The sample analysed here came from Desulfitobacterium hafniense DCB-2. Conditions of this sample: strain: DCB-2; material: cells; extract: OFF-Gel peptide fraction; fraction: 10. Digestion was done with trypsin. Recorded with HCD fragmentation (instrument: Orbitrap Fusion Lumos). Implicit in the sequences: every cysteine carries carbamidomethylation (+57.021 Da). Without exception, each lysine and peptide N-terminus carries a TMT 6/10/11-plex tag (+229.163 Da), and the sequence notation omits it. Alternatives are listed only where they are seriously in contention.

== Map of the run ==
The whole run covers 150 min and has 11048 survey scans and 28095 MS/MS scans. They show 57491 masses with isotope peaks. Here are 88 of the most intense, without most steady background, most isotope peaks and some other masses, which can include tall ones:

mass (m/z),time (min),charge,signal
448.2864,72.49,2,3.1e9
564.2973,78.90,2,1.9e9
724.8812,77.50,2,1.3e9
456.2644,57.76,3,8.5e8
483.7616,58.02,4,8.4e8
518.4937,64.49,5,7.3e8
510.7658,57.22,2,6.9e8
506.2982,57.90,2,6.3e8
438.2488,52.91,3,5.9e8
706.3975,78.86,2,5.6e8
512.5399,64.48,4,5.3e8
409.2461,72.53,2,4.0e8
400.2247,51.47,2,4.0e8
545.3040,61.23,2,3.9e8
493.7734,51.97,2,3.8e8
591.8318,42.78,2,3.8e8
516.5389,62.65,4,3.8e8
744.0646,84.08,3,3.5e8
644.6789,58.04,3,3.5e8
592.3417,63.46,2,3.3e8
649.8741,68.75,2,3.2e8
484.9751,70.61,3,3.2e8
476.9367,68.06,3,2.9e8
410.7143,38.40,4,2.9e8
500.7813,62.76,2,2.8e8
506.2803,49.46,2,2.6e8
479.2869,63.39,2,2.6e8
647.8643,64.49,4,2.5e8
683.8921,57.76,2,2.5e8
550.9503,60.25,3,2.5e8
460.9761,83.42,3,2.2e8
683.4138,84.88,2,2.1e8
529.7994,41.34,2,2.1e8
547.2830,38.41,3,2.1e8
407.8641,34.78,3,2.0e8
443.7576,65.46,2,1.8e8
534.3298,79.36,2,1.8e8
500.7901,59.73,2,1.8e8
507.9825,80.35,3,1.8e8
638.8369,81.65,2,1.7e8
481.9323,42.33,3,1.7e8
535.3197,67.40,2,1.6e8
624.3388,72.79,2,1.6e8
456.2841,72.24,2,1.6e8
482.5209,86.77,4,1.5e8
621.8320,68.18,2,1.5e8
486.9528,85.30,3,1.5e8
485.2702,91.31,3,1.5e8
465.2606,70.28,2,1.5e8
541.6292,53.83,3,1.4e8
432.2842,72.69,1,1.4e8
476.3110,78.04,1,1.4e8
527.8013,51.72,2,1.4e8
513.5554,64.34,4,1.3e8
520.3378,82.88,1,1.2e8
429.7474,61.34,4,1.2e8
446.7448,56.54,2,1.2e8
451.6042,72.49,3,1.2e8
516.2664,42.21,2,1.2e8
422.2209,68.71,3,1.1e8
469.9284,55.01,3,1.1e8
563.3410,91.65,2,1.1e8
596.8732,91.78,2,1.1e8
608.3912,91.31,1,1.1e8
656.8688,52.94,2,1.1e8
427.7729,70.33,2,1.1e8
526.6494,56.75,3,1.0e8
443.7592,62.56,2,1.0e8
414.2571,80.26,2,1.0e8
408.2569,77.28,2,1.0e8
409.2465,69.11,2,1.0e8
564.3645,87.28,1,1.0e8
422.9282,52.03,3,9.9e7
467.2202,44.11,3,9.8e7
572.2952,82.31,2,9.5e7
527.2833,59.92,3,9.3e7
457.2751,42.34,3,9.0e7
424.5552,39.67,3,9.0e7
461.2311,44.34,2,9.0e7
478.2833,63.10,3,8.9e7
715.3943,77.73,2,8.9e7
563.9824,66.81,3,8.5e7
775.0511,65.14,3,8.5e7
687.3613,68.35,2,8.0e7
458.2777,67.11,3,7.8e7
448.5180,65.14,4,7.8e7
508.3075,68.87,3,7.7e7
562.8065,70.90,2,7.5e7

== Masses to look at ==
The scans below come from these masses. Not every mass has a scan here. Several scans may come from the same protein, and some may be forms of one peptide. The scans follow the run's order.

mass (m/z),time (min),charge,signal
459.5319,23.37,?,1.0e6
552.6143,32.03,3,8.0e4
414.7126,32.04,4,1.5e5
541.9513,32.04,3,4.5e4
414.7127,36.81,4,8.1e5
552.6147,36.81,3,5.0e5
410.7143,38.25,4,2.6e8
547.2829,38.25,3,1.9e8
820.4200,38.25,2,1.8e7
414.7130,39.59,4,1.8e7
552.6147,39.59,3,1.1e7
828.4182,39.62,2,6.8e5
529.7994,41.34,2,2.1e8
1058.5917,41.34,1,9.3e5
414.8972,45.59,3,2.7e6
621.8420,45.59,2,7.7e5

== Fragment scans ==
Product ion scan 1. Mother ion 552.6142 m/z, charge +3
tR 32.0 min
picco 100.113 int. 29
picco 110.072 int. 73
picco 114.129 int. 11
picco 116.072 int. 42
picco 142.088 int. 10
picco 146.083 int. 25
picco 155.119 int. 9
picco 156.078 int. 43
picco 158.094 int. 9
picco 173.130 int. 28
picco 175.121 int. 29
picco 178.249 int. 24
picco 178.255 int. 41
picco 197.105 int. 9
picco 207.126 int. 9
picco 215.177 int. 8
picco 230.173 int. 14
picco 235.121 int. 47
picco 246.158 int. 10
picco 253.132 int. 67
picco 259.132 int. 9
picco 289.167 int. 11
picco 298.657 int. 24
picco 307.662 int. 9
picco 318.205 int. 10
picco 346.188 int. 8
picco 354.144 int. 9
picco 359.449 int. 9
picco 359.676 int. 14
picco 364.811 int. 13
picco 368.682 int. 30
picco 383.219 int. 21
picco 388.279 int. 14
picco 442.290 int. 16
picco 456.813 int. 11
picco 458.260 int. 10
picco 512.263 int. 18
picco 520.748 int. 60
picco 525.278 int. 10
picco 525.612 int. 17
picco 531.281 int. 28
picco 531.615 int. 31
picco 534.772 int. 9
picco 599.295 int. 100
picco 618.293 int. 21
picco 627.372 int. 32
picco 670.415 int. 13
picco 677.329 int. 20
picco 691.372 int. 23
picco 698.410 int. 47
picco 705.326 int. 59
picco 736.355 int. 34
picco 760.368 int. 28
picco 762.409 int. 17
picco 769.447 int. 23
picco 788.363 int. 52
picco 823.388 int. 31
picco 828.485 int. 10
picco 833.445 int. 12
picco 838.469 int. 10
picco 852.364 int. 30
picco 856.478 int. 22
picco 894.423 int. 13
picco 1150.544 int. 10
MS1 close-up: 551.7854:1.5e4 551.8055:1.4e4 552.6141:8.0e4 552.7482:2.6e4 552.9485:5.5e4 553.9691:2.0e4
Ranked matches:
* M(diox)IAGGAASHSEHAR, probable, 90%
Marked peaks: y1 = 175.12, y2 = 246.16, y3 = 383.22, y4 = 512.26, y5 = 599.30, y6 = 736.36, y6(2+) = 368.68, y7 = 823.39, y8 = 894.42, y12 = 1150.54, b5 = 691.37, b6 = 762.41, b7 = 833.45, y1-NH3 = 158.09, y6-H2O(2+) = 359.68, internal HSE = 354.14, immonium H = 110.07, intact tag = 230.17

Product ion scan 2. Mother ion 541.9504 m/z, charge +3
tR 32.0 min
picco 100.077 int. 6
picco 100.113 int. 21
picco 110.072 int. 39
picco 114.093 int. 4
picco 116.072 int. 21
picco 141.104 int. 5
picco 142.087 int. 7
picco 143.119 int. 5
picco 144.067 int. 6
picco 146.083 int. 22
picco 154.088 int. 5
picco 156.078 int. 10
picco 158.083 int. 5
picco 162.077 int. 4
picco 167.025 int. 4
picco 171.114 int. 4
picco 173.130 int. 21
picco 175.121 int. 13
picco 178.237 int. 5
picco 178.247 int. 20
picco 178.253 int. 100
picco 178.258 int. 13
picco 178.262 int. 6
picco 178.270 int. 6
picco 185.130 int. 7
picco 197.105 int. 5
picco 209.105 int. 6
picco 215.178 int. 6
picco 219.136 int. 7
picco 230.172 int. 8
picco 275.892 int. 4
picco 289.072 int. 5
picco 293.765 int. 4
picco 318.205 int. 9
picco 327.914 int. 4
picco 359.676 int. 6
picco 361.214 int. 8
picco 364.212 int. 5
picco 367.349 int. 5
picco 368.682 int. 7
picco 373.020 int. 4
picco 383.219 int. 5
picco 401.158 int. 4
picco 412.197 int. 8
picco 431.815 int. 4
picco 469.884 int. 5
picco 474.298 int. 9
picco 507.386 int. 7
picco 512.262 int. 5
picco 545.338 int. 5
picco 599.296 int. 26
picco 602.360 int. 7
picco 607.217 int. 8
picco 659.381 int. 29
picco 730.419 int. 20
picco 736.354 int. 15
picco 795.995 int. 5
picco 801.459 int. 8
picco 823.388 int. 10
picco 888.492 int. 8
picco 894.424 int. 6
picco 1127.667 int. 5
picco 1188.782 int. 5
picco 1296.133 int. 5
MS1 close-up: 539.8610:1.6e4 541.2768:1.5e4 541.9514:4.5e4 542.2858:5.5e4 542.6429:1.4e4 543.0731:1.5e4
Against scan 1, the neutral mass is about 31.99 Da lighter. The peaks in common include that scan's y1, y3, y4, y5, y6, y6(2+), y7 and y8. Shifted by that mass: scan 1's b5 to 659.38, b6 to 730.42, b7 to 801.46.
Ranked matches:
* MIAGGAASHSEHAR, secure, 99%
Marked peaks: y1 = 175.12, y3 = 383.22, y4 = 512.26, y5 = 599.30, y6 = 736.35, y6(2+) = 368.68, y7 = 823.39, y7(2+) = 412.20, y8 = 894.42, b1 = 361.21, b2 = 474.30, b3 = 545.34, b4 = 602.36, b5 = 659.38, b6 = 730.42, b7 = 801.46, b8 = 888.49, y6-H2O(2+) = 359.68, immonium H = 110.07, intact tag = 230.17

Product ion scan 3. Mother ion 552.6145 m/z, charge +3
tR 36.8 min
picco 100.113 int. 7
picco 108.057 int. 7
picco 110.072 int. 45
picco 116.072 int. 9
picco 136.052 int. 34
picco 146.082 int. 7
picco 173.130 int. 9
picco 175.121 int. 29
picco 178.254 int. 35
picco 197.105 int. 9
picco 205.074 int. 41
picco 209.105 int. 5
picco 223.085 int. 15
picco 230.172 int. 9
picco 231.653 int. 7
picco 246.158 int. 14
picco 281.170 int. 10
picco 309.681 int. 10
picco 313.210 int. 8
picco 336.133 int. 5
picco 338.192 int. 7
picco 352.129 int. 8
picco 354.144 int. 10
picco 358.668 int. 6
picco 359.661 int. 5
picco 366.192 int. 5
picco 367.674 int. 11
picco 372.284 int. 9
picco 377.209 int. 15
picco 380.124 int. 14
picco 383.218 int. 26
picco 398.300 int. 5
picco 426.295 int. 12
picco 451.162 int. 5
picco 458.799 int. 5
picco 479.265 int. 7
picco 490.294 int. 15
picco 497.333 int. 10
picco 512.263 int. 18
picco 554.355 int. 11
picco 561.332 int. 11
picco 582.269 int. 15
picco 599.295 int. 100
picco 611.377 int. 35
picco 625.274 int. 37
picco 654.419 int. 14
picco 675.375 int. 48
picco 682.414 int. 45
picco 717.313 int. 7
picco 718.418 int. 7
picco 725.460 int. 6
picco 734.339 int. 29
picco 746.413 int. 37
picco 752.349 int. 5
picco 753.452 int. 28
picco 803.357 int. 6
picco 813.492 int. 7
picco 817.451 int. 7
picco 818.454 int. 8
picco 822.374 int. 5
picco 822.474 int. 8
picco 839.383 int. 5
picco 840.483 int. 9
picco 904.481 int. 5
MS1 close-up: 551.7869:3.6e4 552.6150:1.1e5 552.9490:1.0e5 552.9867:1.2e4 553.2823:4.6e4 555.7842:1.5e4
Compared with scan 2, the neutral mass is about 31.99 Da heavier. The peaks in common include that scan's y1, y3, y4 and y5.
Ranked matches:
* M(ox)IAGGAASH(ox)SEHAR, probable, 90%
Marked peaks: y1 = 175.12, y2 = 246.16, y3 = 383.22, y4 = 512.26, y5 = 599.30, y6 = 752.35, y7 = 839.38, b1 = 377.21, b2 = 490.29, b3 = 561.33, b5 = 675.38, b6 = 746.41, b7 = 817.45, b8 = 904.48, y3-NH3 = 366.19, y5-NH3 = 582.27, y6-H2O = 734.34, y6-H2O(2+) = 367.67, b2-CH4SO = 426.30, b3-CH4SO = 497.33, b4-CH4SO = 554.36, b5-CH4SO = 611.38, b6-CH4SO = 682.41, b7-CH4SO = 753.45, b8-CH4SO = 840.48, a6 = 718.42, internal HA = 209.11, internal SEH-H2O = 336.13, internal SEH = 354.14, immonium H = 110.07, intact tag = 230.17, b7+i = 818.45

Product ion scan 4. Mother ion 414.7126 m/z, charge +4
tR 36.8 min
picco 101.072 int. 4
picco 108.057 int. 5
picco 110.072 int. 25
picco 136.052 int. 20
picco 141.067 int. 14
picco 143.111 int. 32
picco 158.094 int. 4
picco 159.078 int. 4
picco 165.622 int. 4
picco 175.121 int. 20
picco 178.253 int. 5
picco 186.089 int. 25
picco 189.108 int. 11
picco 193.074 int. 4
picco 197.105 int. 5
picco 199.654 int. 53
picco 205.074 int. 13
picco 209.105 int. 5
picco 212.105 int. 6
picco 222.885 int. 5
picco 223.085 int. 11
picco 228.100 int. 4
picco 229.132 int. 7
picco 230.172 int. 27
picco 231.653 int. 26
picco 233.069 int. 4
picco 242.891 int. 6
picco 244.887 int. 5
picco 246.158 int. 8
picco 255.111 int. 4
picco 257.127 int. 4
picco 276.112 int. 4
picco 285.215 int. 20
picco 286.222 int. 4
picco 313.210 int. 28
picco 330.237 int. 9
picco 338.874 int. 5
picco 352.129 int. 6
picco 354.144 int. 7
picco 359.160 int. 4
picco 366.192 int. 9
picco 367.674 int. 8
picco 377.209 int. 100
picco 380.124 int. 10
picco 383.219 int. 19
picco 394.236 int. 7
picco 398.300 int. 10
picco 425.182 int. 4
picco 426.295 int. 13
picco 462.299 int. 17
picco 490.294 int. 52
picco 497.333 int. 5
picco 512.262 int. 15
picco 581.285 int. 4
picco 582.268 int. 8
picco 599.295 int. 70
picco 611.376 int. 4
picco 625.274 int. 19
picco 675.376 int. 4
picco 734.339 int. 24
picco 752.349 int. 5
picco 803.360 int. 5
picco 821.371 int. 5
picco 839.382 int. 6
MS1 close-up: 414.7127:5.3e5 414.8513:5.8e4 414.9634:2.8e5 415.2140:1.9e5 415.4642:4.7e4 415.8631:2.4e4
The same neutral mass as scan 3, at another charge and at about the same time. Shared peaks include that scan's b5, y1, y2, y3, y4, y5, y6 and y7.
Ranked matches:
* M(ox)IAGGAASH(ox)SEHAR, probable, 90%
Marked peaks: y1 = 175.12, y2 = 246.16, y3 = 383.22, y4 = 512.26, y5 = 599.30, y6 = 752.35, y7 = 839.38, b1 = 377.21, b2 = 490.29, b5 = 675.38, y1-NH3 = 158.09, y2-NH3 = 229.13, y3-NH3 = 366.19, y5-H2O = 581.29, y5-NH3 = 582.27, y6-H2O = 734.34, y6-H2O(2+) = 367.67, y7-H2O = 821.37, b2-CH4SO = 426.30, b3-CH4SO = 497.33, b5-CH4SO = 611.38, a2 = 462.30, internal AS-H2O = 141.07, internal AS = 159.08, internal AGG = 186.09, internal HA = 209.11, internal AGGA = 257.13, internal SEH = 354.14, internal SEHA = 425.18, immonium H = 110.07, intact tag = 230.17

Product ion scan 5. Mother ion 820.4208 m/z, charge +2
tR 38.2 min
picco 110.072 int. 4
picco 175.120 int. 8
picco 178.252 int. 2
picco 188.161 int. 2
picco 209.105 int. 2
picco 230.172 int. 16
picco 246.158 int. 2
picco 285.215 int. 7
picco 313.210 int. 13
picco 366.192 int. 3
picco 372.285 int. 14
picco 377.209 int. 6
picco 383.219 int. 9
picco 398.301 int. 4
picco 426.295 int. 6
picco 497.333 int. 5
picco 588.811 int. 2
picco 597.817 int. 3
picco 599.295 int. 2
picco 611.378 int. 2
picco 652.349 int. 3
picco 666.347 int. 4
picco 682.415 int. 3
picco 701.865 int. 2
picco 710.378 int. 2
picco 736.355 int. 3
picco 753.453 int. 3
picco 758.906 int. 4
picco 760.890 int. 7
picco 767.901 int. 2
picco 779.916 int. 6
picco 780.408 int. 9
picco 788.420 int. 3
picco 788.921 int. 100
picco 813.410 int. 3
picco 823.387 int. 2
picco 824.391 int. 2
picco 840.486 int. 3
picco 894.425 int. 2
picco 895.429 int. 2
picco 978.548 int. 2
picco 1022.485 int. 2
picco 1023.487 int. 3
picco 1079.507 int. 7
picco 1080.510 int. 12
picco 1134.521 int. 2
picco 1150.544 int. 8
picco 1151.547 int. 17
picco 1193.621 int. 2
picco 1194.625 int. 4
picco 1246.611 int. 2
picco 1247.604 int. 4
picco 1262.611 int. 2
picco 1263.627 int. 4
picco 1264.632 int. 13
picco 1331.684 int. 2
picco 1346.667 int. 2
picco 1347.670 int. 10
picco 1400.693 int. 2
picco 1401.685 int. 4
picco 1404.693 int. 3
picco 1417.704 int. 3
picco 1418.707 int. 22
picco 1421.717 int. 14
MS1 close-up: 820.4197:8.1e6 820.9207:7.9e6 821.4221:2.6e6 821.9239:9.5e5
Relative to scan 4, this peptide measures about 15.99 Da lighter. Recurring here: scan 4's b1, y1, y2, y3 and y5. Shifted by that mass: that scan's y6 to 736.36, y7 to 823.39.
Ranked matches:
* M(ox)IAGGAASHSEHAR, secure, 99%
Marked peaks: y1 = 175.12, y2 = 246.16, y3 = 383.22, y5 = 599.30, y6 = 736.36, y7 = 823.39, y8 = 894.43, y10 = 1022.49, y11 = 1079.51, y12 = 1150.54, y13 = 1263.63, b1 = 377.21, y3-NH3 = 366.19, y13-NH3 = 1246.61, b2-CH4SO = 426.30, b3-CH4SO = 497.33, b5-CH4SO = 611.38, b6-CH4SO = 682.42, b7-CH4SO = 753.45, b8-CH4SO = 840.49, b11-CH4SO = 1193.62, prec-CH4SO(2+) = 788.42, immonium H = 110.07, intact tag = 230.17, y8+i = 895.43

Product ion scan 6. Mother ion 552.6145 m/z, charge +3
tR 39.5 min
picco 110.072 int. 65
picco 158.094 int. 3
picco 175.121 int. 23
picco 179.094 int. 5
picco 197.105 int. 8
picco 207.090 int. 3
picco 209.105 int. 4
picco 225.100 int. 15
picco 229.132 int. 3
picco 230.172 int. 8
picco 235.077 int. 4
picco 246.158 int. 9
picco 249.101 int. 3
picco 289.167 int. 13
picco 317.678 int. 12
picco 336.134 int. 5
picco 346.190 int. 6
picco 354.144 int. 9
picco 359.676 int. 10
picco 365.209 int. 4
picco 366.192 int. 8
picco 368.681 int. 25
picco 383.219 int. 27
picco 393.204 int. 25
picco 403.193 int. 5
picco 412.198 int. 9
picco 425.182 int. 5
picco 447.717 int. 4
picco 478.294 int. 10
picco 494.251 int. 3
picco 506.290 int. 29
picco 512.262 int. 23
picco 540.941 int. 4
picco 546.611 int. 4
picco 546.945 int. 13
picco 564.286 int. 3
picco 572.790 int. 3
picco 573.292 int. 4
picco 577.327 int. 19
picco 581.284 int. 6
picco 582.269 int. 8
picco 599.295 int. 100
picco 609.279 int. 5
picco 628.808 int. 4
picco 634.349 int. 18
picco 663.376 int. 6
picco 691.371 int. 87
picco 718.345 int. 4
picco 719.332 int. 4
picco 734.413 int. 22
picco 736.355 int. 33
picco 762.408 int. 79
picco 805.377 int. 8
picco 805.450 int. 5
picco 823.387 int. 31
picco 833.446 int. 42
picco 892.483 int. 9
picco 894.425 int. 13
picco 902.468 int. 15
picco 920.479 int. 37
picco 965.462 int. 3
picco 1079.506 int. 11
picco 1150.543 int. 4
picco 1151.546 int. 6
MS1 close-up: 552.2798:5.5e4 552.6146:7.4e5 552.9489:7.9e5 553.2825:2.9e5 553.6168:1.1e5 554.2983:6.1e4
The same precursor as scan 1, but 8 min later. Recurring here: that scan's y3, y4, y5, y6, y6(2+), y7, y8 and y12.
Ranked matches:
* M(diox)IAGGAASHSEHAR, probable, 90%
Marked peaks: y1 = 175.12, y2 = 246.16, y3 = 383.22, y4 = 512.26, y5 = 599.30, y6 = 736.36, y6(2+) = 368.68, y7 = 823.39, y7(2+) = 412.20, y8 = 894.43, y8(2+) = 447.72, y9 = 965.46, y11 = 1079.51, y12 = 1150.54, b1 = 393.20, b2 = 506.29, b3 = 577.33, b4 = 634.35, b5 = 691.37, b6 = 762.41, b7 = 833.45, b8 = 920.48, b10(2+) = 572.79, y1-NH3 = 158.09, y2-NH3 = 229.13, y3-NH3 = 366.19, y4-H2O = 494.25, y5-H2O = 581.28, y5-NH3 = 582.27, y6-H2O = 718.35, y6-NH3 = 719.33, y6-H2O(2+) = 359.68, y7-H2O = 805.38, y7-H2O(2+) = 403.19, b8-H2O = 902.47, a1 = 365.21, a2 = 478.29, a5 = 663.38, a6 = 734.41, a7 = 805.45, a8 = 892.48, prec-H2O(3+) = 546.61, internal SH-CO = 197.11, internal SH-H2O = 207.09, internal HA = 209.11, internal SH = 225.10, internal HSE-H2O = 336.13, internal HSE = 354.14, internal SEHA = 425.18, immonium H = 110.07, intact tag = 230.17, b10(2+)+i = 573.29, y12+i = 1151.55

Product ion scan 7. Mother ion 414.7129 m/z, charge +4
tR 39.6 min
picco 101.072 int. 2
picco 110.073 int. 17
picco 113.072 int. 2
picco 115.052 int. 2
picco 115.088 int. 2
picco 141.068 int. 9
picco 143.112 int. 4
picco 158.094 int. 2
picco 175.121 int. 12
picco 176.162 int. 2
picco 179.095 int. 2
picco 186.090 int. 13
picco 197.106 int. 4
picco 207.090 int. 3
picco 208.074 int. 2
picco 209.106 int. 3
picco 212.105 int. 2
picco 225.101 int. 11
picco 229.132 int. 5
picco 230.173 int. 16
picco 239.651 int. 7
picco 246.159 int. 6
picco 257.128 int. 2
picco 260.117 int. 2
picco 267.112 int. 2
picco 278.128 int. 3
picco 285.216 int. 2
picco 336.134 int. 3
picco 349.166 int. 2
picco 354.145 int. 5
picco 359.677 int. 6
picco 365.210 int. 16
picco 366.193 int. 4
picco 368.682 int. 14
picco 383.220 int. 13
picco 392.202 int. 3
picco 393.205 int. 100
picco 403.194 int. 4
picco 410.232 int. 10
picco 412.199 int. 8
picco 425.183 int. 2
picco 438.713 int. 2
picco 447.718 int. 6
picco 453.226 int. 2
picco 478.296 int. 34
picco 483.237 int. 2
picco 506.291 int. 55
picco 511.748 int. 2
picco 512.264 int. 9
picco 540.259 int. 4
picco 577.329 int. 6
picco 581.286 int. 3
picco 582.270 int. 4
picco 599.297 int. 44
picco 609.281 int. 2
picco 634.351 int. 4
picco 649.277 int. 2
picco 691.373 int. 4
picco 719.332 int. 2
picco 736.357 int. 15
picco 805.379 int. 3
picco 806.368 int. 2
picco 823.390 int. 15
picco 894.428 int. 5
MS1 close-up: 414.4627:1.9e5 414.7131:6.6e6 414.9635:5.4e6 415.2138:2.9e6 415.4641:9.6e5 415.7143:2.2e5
The same neutral mass as scan 6, in a different charge state and at about the same time. The peaks in common include that scan's y4, y5, y6, y6(2+), y7, y7(2+), y8 and y8(2+).
Ranked matches:
* M(diox)IAGGAASHSEHAR, probable, 90%
Marked peaks: y1 = 175.12, y2 = 246.16, y3 = 383.22, y4 = 512.26, y5 = 599.30, y6 = 736.36, y6(2+) = 368.68, y7 = 823.39, y7(2+) = 412.20, y8 = 894.43, y8(2+) = 447.72, y9(2+) = 483.24, y10(2+) = 511.75, y11(2+) = 540.26, b1 = 393.21, b2 = 506.29, b3 = 577.33, b4 = 634.35, b5 = 691.37, y1-NH3 = 158.09, y2-NH3 = 229.13, y3-NH3 = 366.19, y5-H2O = 581.29, y5-NH3 = 582.27, y6-NH3 = 719.33, y6-H2O(2+) = 359.68, y7-H2O = 805.38, y7-NH3 = 806.37, y7-H2O(2+) = 403.19, y8-H2O(2+) = 438.71, a1 = 365.21, a2 = 478.30, internal GG = 115.05, internal AGG = 186.09, internal SH-CO = 197.11, internal SH-H2O = 207.09, internal HA = 209.11, internal SH = 225.10, internal AGGA = 257.13, internal EH = 267.11, internal HSE-H2O = 336.13, internal HSE = 354.15, internal SEHA = 425.18, immonium H = 110.07, intact tag = 230.17

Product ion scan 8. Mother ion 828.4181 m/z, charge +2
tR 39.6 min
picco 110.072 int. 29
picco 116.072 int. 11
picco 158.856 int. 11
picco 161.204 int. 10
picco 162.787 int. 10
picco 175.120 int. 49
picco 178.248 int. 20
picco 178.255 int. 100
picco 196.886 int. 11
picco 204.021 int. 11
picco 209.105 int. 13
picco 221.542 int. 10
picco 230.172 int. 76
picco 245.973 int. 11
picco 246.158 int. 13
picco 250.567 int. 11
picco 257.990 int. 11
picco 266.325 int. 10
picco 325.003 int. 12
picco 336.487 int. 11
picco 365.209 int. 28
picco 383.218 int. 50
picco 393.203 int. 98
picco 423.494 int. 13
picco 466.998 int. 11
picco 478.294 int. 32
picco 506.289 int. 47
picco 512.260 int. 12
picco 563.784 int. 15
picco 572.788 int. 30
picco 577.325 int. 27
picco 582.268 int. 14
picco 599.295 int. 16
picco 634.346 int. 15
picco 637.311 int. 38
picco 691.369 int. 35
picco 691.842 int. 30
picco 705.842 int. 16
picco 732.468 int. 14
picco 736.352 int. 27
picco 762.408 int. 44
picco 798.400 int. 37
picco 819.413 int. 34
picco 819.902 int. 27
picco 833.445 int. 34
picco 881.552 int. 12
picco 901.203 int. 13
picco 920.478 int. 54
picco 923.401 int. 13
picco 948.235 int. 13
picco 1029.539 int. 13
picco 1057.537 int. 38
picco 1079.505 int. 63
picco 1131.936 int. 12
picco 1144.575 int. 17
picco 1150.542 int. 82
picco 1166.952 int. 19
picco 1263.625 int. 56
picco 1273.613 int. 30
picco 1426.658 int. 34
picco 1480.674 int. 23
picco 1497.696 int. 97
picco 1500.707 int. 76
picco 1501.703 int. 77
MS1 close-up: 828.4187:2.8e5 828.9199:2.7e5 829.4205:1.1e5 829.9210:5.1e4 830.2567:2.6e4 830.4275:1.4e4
Same neutral mass as scan 6, at another charge and at about the same time. Recurring here: scan 6's y1, y2, y3, y4, y5, y6, y11 and y12.
Ranked matches:
* M(diox)IAGGAASHSEHAR, probable, 90%
Marked peaks: y1 = 175.12, y2 = 246.16, y3 = 383.22, y4 = 512.26, y5 = 599.30, y6 = 736.35, y11 = 1079.51, y12 = 1150.54, y13 = 1263.63, b1 = 393.20, b2 = 506.29, b3 = 577.33, b4 = 634.35, b5 = 691.37, b6 = 762.41, b7 = 833.45, b8 = 920.48, b9 = 1057.54, b10 = 1144.58, b10(2+) = 572.79, b11 = 1273.61, b11(2+) = 637.31, b12(2+) = 705.84, y5-NH3 = 582.27, b10-H2O(2+) = 563.78, a1 = 365.21, a2 = 478.29, a9 = 1029.54, prec-H2O(2+) = 819.41, prec-NH3(2+) = 819.90, internal HA = 209.11, immonium H = 110.07, intact tag = 230.17

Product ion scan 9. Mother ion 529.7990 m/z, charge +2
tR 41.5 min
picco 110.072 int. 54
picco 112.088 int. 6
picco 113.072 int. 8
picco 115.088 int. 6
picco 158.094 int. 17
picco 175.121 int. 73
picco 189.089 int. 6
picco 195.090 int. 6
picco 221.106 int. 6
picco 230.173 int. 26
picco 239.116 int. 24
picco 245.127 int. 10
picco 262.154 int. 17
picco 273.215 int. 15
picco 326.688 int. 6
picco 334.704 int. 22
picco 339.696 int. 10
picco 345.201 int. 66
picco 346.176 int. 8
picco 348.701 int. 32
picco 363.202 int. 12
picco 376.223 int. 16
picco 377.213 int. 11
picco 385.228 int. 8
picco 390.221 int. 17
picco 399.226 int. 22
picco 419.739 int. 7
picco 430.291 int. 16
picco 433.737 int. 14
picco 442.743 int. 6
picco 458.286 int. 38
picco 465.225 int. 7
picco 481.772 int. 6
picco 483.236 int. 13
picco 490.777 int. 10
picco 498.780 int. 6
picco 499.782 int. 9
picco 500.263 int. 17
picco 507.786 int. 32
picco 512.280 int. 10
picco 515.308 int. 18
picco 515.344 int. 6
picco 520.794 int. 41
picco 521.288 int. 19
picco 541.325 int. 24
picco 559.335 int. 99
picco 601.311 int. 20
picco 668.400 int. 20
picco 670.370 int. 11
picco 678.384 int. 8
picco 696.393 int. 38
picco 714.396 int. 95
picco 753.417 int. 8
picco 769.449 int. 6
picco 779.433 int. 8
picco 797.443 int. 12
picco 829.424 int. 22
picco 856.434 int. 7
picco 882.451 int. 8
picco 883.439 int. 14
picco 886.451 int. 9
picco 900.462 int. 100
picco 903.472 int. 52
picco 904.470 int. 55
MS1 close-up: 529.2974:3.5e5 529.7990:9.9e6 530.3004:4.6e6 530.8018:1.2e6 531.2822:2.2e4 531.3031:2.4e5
Ranked matches:
* DLTHTSR, secure, 99%
Marked peaks: y1 = 175.12, y2 = 262.15, y3 = 363.20, y4 = 500.26, y5 = 601.31, y6 = 714.40, b1 = 345.20, b2 = 458.29, b3 = 559.34, b4 = 696.39, b4(2+) = 348.70, b5 = 797.44, b5(2+) = 399.23, b6(2+) = 442.74, y1-NH3 = 158.09, y2-NH3 = 245.13, y3-NH3 = 346.18, y4-NH3 = 483.24, b3-H2O = 541.33, b4-H2O = 678.38, b4-H2O(2+) = 339.70, b5-H2O = 779.43, b5-H2O(2+) = 390.22, b6-H2O(2+) = 433.74, a2 = 430.29, a4 = 668.40, a5 = 769.45, prec-H2O(2+) = 520.79, prec-NH3(2+) = 521.29, internal TS = 189.09, internal TH-H2O = 221.11, internal TH = 239.12, immonium H = 110.07, immonium R-NH3 = 112.09, intact tag = 230.17

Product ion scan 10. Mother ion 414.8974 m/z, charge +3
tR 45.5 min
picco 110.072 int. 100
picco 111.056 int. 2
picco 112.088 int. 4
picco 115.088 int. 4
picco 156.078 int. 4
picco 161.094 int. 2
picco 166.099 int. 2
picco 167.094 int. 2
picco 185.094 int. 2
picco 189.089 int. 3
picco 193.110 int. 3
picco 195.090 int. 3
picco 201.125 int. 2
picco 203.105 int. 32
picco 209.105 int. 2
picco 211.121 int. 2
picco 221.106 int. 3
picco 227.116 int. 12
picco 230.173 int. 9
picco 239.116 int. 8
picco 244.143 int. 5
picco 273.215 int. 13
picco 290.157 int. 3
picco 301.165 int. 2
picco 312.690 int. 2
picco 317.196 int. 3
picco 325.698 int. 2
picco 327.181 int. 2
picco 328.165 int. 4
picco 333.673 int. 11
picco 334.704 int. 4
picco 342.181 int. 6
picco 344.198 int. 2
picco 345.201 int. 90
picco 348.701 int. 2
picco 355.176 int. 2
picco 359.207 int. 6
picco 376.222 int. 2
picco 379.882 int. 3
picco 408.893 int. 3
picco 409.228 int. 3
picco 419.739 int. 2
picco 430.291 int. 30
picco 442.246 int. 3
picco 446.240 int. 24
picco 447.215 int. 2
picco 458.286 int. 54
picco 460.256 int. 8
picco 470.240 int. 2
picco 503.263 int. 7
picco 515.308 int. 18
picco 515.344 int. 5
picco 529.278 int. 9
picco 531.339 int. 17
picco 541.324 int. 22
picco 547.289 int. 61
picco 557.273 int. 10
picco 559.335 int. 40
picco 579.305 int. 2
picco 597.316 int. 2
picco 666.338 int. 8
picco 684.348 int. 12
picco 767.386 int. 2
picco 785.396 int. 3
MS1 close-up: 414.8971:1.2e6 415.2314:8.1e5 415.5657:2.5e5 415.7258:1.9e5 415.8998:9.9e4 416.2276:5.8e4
Relative to scan 9, this peptide measures about 184.09 Da heavier. The peaks in common include that scan's b1, b2, b3 and b4(2+). Shifted by that mass: scan 9's y1 to 359.21 (y3 here), y2 to 446.24 (y4 here), y3 to 547.29 (y5 here), y4 to 684.35 (y6 here), y5 to 785.40 (y7 here).
Ranked matches:
* DLTHTSRPS, secure, 99%
Marked peaks: y2 = 203.11, y3 = 359.21, y4 = 446.24, y5 = 547.29, y6 = 684.35, y7 = 785.40, b1 = 345.20, b2 = 458.29, b3 = 559.34, b4(2+) = 348.70, y2-H2O = 185.09, y3-NH3 = 342.18, y5-H2O = 529.28, y6-H2O = 666.34, y6-H2O(2+) = 333.67, y7-H2O = 767.39, b3-H2O = 541.32, a2 = 430.29, a3 = 531.34, prec-H2O(3+) = 408.89, internal TS-CO = 161.09, internal TS = 189.09, internal TH-CO = 211.12, internal TH-H2O = 221.11, internal TH = 239.12, internal SR = 244.14, internal TSRP = 442.25, immonium H = 110.07, immonium R-NH3 = 112.09, intact tag = 230.17, prec-H2O(3+)+i = 409.23

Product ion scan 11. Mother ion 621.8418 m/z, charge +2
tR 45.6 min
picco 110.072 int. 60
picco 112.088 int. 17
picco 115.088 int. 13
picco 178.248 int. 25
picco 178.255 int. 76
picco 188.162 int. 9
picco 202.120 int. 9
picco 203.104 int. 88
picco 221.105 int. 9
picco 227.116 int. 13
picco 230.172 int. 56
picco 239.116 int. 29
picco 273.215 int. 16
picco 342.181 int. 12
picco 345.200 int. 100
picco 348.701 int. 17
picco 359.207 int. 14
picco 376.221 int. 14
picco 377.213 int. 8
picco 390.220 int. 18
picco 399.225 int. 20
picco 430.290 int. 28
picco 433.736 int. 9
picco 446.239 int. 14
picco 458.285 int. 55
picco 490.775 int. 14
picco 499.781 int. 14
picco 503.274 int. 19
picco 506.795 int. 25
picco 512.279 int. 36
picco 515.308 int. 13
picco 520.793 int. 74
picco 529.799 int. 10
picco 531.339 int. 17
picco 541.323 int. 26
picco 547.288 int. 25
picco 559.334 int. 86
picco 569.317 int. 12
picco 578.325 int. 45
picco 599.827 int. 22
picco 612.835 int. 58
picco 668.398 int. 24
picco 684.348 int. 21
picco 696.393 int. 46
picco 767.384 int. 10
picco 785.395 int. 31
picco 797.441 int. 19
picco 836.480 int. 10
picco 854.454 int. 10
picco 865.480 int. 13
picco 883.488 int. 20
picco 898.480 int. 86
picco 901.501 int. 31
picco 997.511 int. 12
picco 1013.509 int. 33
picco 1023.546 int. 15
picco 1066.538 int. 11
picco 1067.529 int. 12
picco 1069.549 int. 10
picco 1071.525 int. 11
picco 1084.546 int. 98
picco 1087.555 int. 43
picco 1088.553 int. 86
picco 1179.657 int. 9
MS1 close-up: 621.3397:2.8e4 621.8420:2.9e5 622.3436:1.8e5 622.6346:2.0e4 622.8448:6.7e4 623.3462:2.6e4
The same neutral mass as scan 10, at another charge and at about the same time. The peaks in common include scan 10's b3, b4(2+), y2, y3, y4, y5, y6 and y7.
Ranked matches:
* DLTHTSRPS, secure, 99%
Marked peaks: y2 = 203.10, y3 = 359.21, y4 = 446.24, y5 = 547.29, y6 = 684.35, y7 = 785.40, y8 = 898.48, b1 = 345.20, b2 = 458.29, b3 = 559.33, b4 = 696.39, b4(2+) = 348.70, b5 = 797.44, b5(2+) = 399.23, b7(2+) = 520.79, b8(2+) = 569.32, y3-NH3 = 342.18, y7-H2O = 767.38, b3-H2O = 541.32, b5-H2O(2+) = 390.22, b6-H2O(2+) = 433.74, b7-NH3 = 1023.55, b7-NH3(2+) = 512.28, a2 = 430.29, a3 = 531.34, a4 = 668.40, prec-H2O(2+) = 612.84, internal TH-H2O = 221.11, internal TH = 239.12, immonium H = 110.07, immonium R-NH3 = 112.09, intact tag = 230.17

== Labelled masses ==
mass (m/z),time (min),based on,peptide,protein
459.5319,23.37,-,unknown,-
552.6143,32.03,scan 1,M(diox)IAGGAASHSEHAR,Carbon monoxide dehydrogenase (B8FXA3)
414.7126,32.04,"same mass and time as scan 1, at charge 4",M(diox)IAGGAASHSEHAR,Carbon monoxide dehydrogenase (B8FXA3)
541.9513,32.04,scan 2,MIAGGAASHSEHAR,Carbon monoxide dehydrogenase (B8FXA3)
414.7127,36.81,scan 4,M(ox)IAGGAASH(ox)SEHAR,Carbon monoxide dehydrogenase (B8FXA3)
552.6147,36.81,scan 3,M(ox)IAGGAASH(ox)SEHAR,Carbon monoxide dehydrogenase (B8FXA3)
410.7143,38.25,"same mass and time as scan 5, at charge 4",M(ox)IAGGAASHSEHAR,Carbon monoxide dehydrogenase (B8FXA3)
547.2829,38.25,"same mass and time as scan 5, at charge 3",M(ox)IAGGAASHSEHAR,Carbon monoxide dehydrogenase (B8FXA3)
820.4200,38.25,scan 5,M(ox)IAGGAASHSEHAR,Carbon monoxide dehydrogenase (B8FXA3)
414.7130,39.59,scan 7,M(diox)IAGGAASHSEHAR,Carbon monoxide dehydrogenase (B8FXA3)
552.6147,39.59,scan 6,M(diox)IAGGAASHSEHAR,Carbon monoxide dehydrogenase (B8FXA3)
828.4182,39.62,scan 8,M(diox)IAGGAASHSEHAR,Carbon monoxide dehydrogenase (B8FXA3)
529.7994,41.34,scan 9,DLTHTSR,Carbon monoxide dehydrogenase (B8FXA3)
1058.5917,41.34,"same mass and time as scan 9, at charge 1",DLTHTSR,Carbon monoxide dehydrogenase (B8FXA3)
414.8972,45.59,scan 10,DLTHTSRPS,Carbon monoxide dehydrogenase (B8FXA3)
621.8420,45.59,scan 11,DLTHTSRPS,Carbon monoxide dehydrogenase (B8FXA3)

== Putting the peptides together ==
- Scans 1, 2, 3, 4, 5, 6, 7, 8, 9, 10 and 11: 3 peptides of Carbon monoxide dehydrogenase (Dhaf_2798, B8FXA3). These scans cover residues 6-14 and 105-118 of its 672 residues.